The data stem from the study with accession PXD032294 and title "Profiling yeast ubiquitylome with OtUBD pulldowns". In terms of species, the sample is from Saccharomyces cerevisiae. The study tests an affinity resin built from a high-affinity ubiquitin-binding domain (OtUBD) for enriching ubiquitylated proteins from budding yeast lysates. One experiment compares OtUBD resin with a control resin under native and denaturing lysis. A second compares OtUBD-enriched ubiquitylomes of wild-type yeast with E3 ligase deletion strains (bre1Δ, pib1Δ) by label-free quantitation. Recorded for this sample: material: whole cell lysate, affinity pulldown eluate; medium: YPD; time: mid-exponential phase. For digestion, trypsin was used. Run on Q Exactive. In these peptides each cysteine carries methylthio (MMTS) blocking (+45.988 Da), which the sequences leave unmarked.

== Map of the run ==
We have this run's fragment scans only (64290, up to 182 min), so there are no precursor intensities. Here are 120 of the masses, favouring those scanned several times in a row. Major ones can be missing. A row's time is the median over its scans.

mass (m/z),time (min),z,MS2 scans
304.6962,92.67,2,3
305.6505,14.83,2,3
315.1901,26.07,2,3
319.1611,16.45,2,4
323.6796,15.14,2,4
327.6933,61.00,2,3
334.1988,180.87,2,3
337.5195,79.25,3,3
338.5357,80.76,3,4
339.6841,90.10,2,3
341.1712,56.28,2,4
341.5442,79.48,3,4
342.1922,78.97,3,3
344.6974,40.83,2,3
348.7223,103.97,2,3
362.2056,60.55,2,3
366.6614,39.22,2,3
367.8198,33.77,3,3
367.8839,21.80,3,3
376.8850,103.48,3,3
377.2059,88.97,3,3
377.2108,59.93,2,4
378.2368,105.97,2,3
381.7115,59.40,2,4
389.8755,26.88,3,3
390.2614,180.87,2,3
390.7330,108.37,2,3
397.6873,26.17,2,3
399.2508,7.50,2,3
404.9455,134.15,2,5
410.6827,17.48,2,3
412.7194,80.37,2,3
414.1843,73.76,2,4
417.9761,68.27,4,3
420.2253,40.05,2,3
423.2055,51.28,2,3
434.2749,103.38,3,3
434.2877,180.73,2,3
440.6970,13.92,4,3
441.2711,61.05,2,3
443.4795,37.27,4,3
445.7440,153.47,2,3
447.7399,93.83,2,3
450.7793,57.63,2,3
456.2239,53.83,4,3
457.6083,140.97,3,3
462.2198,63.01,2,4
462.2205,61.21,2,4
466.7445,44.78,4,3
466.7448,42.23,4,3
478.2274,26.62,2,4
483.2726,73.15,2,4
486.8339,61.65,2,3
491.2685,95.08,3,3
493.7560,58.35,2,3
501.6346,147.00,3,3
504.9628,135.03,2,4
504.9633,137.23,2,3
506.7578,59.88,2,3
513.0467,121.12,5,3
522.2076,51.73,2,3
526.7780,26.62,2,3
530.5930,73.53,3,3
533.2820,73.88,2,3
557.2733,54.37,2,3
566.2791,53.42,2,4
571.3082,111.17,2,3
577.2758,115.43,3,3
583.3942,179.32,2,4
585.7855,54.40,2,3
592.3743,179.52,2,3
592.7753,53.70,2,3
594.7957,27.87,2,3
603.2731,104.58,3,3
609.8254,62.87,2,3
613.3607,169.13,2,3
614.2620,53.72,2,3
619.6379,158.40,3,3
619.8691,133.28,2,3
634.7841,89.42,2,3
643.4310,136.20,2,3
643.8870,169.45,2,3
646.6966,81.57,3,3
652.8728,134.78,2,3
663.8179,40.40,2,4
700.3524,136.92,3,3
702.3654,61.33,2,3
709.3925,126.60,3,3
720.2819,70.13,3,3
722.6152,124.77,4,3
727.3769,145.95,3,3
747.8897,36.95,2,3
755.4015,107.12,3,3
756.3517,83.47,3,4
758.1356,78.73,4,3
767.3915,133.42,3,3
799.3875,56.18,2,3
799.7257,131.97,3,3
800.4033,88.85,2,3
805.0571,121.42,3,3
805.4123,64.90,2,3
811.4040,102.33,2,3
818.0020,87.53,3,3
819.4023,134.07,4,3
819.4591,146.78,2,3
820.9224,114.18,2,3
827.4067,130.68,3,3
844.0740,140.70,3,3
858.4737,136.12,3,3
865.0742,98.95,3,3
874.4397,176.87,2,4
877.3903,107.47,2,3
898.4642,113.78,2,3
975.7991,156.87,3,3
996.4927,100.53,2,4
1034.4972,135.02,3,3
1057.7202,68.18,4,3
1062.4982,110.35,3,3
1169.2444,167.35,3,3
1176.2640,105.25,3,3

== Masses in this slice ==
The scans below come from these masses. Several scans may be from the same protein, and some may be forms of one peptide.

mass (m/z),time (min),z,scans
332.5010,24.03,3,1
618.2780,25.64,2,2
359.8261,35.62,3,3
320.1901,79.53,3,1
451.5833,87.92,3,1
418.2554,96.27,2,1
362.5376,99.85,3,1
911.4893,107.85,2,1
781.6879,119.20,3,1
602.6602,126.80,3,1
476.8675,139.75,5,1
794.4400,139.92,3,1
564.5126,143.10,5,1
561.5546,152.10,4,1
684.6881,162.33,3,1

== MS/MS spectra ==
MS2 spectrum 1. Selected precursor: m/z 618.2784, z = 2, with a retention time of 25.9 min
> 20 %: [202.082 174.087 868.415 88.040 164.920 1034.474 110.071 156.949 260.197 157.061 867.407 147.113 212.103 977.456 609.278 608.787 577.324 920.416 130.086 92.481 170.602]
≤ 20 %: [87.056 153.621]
Fragment ions:
147.11 y1
260.20 y2
577.32 y5
977.46 y9
1034.47 y10
202.08 b2
130.09 y1-NH3
87.06 a1
174.09 a2
609.28 prec-H2O^2
88.04 imm. D
Candidates:
* NSGGNNN(+0.98)TTDLK (low, 45%)
* NSGGN(+0.98)NNTTDLK (very low, 30%)
* NSGGNN(+0.98)NTTDLK (very low, 20%)
Same sequence; the site is what is uncertain.
Protein: Glucose-signaling factor 2 (GSF2, Q04697)

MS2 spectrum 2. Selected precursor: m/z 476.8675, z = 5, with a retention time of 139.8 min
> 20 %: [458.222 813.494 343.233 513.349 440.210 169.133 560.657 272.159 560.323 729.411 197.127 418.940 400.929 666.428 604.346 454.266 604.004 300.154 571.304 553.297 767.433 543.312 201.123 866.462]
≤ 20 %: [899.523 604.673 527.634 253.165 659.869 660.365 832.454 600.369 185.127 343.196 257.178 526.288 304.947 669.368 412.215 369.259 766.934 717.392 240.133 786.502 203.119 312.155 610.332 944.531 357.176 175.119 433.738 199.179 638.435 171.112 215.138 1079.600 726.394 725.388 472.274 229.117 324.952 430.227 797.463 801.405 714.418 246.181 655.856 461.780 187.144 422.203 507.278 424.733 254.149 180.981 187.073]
Fragment ions:
246.18 y2
343.23 y3
472.27 y4
600.37 y5
729.41 y6
866.46 y7
433.74 y7^2
655.86 y11^2
560.32 y14^3
604.00 y15^3
272.16 b3
343.20 b4
458.22 b5
571.30 b6
454.27 y4-H2O
424.73 y7-H2O^2
725.39 y12-NH3^2
254.15 b3-H2O
440.21 b5-H2O
553.30 b6-H2O
430.23 a5
543.31 a6
300.15 int. LAD
357.18 int. GLAD
369.26 int. VLR
560.66 y14^3 isotope
Candidates:
* TGLADLMVLRPSIFHEKEPVK (high, 99%)
Protein: Glucose-signaling factor 2 (GSF2, Q04697)

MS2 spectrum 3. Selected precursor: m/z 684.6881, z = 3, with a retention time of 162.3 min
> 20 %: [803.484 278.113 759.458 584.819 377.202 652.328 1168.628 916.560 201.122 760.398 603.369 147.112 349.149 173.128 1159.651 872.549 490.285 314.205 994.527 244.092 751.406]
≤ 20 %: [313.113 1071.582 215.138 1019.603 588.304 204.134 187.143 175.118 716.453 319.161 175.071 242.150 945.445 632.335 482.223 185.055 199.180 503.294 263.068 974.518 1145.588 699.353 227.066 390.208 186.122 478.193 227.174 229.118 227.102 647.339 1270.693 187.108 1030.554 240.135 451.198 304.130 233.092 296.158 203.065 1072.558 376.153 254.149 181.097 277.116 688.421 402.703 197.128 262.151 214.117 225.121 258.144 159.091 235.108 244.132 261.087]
Fragment ions:
147.11 y1
377.20 y3
490.29 y4
603.37 y5
716.45 y6
803.48 y7
916.56 y8
1159.65 y10
203.07 b2
478.19 b4
258.14 y2-H2O
1270.69 y11-NH3
185.06 b2-H2O
313.11 b3-H2O
175.07 a2
314.21 int. LSL
Candidates:
* DSQFSSLQDQLSLLLTEK (high, 99%)
Protein: MAP-homologous protein 1 (MHP1, P43638)

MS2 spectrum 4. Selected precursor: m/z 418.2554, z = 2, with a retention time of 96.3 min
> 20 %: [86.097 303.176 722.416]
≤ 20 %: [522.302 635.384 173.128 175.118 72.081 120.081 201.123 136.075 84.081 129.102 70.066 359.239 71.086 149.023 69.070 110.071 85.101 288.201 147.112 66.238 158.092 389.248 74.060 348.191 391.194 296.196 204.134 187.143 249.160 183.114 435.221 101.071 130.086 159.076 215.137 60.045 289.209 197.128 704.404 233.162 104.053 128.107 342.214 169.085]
Fragment ions:
175.12 y1
288.20 y2
359.24 y3
522.30 y4
635.38 y5
722.42 y6
201.12 b2
158.09 y1-NH3
342.21 y3-NH3
704.40 y6-H2O
183.11 b2-H2O
296.20 b3-H2O
173.13 a2
348.19 int. LYA
435.22 int. SLYA
60.05 imm. S
86.10 imm. L/I
136.08 imm. Y
Candidates:
* ISLYALR (high, 99%)
Protein: MAP-homologous protein 1 (MHP1, P43638)

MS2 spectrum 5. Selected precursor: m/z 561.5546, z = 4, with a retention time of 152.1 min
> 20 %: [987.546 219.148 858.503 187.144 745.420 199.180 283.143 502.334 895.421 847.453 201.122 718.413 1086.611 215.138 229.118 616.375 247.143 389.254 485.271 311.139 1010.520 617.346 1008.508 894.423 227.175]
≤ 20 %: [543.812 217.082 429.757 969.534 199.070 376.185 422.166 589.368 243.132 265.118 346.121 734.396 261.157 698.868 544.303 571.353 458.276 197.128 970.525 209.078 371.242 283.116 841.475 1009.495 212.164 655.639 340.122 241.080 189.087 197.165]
Fragment ions:
616.38 y5
745.42 y6
858.50 y7
429.76 y7^2
987.55 y8
1086.61 y9
543.81 y9^2
617.35 y10^2
698.87 y11^2
389.25 b3
502.33 b4
589.37 b5
718.41 b6
847.45 b7
1010.52 b8
841.48 y7-NH3
969.53 y8-H2O
970.53 y8-NH3
485.27 y8-H2O^2
371.24 b3-H2O
571.35 b5-H2O
189.09 int. SE-CO
199.07 int. SE-H2O
199.18 int. IL-CO
201.12 int. LS
215.14 int. EL-CO
217.08 int. SE
219.15 int. FV-CO
227.18 int. IL
229.12 int. VE
243.13 int. EL
247.14 int. FV
261.16 int. FI
283.14 int. YF-CO
311.14 int. YF
346.12 int. SEE
376.19 int. FVE
Candidates:
* KFILSEEYFVELENNLKK (high, 99%)
Protein: Glucose-signaling factor 2 (GSF2, Q04697)

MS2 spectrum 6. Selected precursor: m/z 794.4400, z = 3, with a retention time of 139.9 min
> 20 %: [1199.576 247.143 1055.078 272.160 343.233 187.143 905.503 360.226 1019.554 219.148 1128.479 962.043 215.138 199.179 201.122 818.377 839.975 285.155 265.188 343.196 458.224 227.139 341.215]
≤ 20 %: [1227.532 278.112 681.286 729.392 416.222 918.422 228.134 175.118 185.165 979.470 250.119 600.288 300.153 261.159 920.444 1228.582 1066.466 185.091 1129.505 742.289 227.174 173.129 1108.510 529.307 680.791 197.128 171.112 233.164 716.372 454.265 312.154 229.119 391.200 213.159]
Fragment ions:
343.23 y3
905.50 y15^2
962.04 y16^2
1055.08 y18^2
272.16 b3
343.20 b4
458.22 b5
454.27 y4-H2O
300.15 int. LAD
Candidates:
* TGLADLMVLRPSIFHEKEPVK isolated at M+1 (fairly high, 90%)
Protein: Glucose-signaling factor 2 (GSF2, Q04697)

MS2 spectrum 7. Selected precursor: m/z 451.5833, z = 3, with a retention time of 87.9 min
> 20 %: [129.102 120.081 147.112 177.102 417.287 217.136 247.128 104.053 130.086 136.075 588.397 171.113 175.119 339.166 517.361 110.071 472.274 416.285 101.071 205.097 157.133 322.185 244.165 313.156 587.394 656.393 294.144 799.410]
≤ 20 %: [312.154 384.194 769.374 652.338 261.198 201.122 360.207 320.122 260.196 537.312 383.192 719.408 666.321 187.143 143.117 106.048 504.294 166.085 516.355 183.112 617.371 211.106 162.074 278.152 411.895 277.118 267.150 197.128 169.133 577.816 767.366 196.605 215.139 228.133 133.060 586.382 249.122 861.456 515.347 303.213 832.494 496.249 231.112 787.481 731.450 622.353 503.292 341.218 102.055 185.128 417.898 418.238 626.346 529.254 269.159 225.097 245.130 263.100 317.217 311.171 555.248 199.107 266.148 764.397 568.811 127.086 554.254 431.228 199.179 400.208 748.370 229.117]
Fragment ions:
147.11 y1
278.15 y2
731.45 y6
832.49 y7
577.82 y11^2
626.35 y12^2
417.90 y12^3
199.11 b2
384.19 b5
129.10 y1-H2O
130.09 y1-NH3
568.81 y11-H2O^2
171.11 a2
228.13 a3
104.05 imm. M
110.07 imm. H
Candidates:
* TPGGAHTLNILMK (high, 99%)
Protein: Uncharacterized protein YNL193W (YNL193W, P53870)

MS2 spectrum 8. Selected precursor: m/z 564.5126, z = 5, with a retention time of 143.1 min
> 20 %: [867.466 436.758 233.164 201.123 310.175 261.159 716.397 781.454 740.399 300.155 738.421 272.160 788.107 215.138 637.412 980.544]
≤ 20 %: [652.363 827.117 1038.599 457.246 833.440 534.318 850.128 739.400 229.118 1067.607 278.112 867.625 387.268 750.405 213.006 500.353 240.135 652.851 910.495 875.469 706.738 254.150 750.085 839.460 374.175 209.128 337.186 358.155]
Relative to scan 2, the neutral mass is about 438.23 Da heavier. Recurring here: scan 2's b3. Shifted by that mass, divided by the ion's charge: that scan's y3 to 781.45 (y6 here), y4 to 910.50 (y7 here), y5 to 1038.60 (y8 here), y7^2 to 652.85 (y10^2 here), y15^3 to 750.09 (y18^3 here).
Fragment ions:
310.18 y2
457.25 y3
781.45 y6
261.16 y6^3
910.50 y7
1038.60 y8
652.85 y10^2
750.09 y18^3
272.16 b3
788.11 b21^3
254.15 b3-H2O
300.16 int. LAD
Candidates:
* TGLADLMVLRPSIFHEKEPVKFYK (fairly high, 90%)
Protein: Glucose-signaling factor 2 (GSF2, Q04697)

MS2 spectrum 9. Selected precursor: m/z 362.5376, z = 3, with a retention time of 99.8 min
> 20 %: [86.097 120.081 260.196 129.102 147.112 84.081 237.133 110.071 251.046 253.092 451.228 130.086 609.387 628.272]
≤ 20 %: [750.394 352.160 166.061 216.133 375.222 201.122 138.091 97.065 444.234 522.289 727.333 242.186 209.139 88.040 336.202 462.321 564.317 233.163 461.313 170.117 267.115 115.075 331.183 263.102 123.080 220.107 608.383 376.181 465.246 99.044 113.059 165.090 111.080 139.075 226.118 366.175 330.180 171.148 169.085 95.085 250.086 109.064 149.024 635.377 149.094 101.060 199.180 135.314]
Fragment ions:
147.11 y1
260.20 y2
375.22 y3
522.29 y4
635.38 y5
750.39 y6
444.23 y7^2
336.20 b3
451.23 b4
226.12 b4^2
564.32 b5
129.10 y1-H2O
130.09 y1-NH3
242.19 y2-H2O
171.15 a2
209.14 int. VH-CO
237.13 int. VH
253.09 int. HD
263.10 int. FD
352.16 int. VHD
366.18 int. HDL
465.25 int. VHDL
84.08 imm. K-NH3
86.10 imm. L/I
88.04 imm. D
110.07 imm. H
120.08 imm. F
Candidates:
* VVHDLFDLK (high, 99%)
Protein: MAP-homologous protein 1 (MHP1, P43638)

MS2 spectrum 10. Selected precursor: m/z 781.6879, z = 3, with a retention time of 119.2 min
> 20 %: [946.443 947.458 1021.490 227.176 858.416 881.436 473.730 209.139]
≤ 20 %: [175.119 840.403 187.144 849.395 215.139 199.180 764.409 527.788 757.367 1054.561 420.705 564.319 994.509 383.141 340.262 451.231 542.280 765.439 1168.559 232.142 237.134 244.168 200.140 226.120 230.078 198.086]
Fragment ions:
383.14 y3
849.40 y7
946.44 y8
473.73 y8^2
237.13 b2
542.28 b5
757.37 b7
858.42 b8
1021.49 b9
1168.56 b10
840.40 b8-H2O
420.71 b8-H2O^2
209.14 a2
226.12 int. PQ
230.08 int. ND
451.23 int. PPQQ
564.32 int. PPQQI
Candidates:
* HVSFATNTYFNDPPQQICSK (fairly high, 90%)
Protein: MAP-homologous protein 1 (MHP1, P43638)

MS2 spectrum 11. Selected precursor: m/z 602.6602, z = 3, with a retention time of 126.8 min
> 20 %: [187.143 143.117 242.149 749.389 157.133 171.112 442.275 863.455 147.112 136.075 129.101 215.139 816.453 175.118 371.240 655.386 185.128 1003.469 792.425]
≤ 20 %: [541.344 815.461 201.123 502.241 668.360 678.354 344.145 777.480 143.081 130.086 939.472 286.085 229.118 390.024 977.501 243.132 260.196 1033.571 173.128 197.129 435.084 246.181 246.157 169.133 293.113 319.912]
Fragment ions:
147.11 y1
260.20 y2
187.14 y3^2
777.48 y6
668.36 y11^2
143.08 b2
129.10 y1-H2O
130.09 y1-NH3
Candidates:
* AAQSLDSDQIKEFLLK (fairly high, 90%)
Protein: MAP-homologous protein 1 (MHP1, P43638)

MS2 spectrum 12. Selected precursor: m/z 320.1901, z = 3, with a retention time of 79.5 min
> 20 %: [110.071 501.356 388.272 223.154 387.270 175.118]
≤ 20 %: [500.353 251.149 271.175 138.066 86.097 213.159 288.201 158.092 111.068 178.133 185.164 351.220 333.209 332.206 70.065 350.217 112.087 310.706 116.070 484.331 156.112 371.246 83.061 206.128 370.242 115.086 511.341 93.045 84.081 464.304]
Fragment ions:
175.12 y1
371.25 y3
251.15 b4^2
158.09 y1-NH3
70.07 imm. P
112.09 imm. R-NH3
Candidates:
* RRTSSPVR (low, 55%)
Protein: Spindle pole component 29 (SPC29, P33419), if the peptide is right

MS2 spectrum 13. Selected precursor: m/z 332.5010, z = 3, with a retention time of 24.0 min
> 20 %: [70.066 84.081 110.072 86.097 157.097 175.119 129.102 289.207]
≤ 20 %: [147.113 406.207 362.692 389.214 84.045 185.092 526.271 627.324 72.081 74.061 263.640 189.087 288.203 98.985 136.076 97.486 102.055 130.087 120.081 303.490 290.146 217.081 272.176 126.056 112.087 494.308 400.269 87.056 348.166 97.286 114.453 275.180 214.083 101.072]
Fragment ions:
175.12 y1
290.15 y2
389.21 y3
526.27 y4
263.64 y4^2
627.32 y5
362.69 y6^2
406.21 y7^2
303.49 y8^3
185.09 b2
157.10 a2
70.07 imm. P
72.08 imm. V
74.06 imm. T
110.07 imm. H
112.09 imm. R-NH3
Candidates:
* SPSPTHVDR (high, 99%)
Protein: MAP-homologous protein 1 (MHP1, P43638)

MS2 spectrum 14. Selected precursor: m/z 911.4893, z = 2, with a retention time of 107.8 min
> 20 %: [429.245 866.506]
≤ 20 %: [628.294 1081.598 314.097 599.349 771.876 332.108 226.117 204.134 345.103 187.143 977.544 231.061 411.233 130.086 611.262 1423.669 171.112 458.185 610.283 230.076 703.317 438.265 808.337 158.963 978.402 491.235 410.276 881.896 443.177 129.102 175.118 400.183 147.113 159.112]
Fragment ions:
147.11 y1
204.13 y2
429.25 y4
599.35 y6
866.51 y9
1081.60 y11
171.11 b2
628.29 b6
129.10 y1-H2O
130.09 y1-NH3
411.23 y4-H2O
977.54 y10-NH3
610.28 b6-H2O
611.26 b6-NH3
226.12 int. QP
230.08 int. ND
231.06 int. DD
345.10 int. NDD
400.18 int. GIND
458.19 int. INDD
Candidates:
* IGINDDISQPGIGIPQGK (fairly high, 90%)
Protein: Serine/threonine-protein kinase Haspin homolog ALK1 (ALK1, P43633)

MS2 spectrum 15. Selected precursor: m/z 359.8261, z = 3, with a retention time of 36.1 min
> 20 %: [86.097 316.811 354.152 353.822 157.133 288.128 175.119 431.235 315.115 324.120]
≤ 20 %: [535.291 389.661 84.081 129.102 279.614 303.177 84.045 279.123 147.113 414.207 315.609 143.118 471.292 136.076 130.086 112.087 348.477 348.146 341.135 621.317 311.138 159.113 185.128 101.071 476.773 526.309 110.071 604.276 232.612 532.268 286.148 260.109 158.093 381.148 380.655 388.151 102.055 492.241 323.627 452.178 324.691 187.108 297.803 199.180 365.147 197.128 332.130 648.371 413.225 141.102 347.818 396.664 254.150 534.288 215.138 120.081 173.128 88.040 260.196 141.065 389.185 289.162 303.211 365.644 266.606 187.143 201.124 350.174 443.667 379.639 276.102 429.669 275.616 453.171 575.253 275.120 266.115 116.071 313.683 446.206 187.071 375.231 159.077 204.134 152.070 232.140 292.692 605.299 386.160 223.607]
Fragment ions: no ion series assigned
Candidates: none found

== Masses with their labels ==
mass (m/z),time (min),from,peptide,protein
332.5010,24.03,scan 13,SPSPTHVDR,MHP1
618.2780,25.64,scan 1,NSGGNNN(+0.98)TTDLK (site uncertain),GSF2
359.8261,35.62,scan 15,unlabelled,-
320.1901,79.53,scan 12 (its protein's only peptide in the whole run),RRTSSPVR (uncertain),"SPC29, if the peptide is right (rests on one peptide)"
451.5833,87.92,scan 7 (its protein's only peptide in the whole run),TPGGAHTLNILMK,YNL193W (rests on one peptide)
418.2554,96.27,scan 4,ISLYALR,MHP1
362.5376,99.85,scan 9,VVHDLFDLK,MHP1
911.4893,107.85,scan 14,IGINDDISQPGIGIPQGK,ALK1
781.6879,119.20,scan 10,HVSFATNTYFNDPPQQICSK,MHP1
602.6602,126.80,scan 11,AAQSLDSDQIKEFLLK,MHP1
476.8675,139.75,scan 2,TGLADLMVLRPSIFHEKEPVK,GSF2
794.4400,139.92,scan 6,TGLADLMVLRPSIFHEKEPVK isolated at M+1,GSF2
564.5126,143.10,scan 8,TGLADLMVLRPSIFHEKEPVKFYK,GSF2
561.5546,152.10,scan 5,KFILSEEYFVELENNLKK,GSF2
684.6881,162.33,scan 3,DSQFSSLQDQLSLLLTEK,MHP1

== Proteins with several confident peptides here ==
- Scans 1, 2, 5, 6 and 8: 4 peptides of Glucose-signaling factor 2 (GSF2, Q04697). These scans cover residues 37-60, 229-240 and 320-337 of its 403 residues.
- Scans 3, 4, 9, 10, 11 and 13: 6 peptides of MAP-homologous protein 1 (MHP1, P43638). These scans cover residues 174-182, 448-467, 1033-1039, 1057-1074, 1102-1110 and 1268-1283 of its 1398 residues.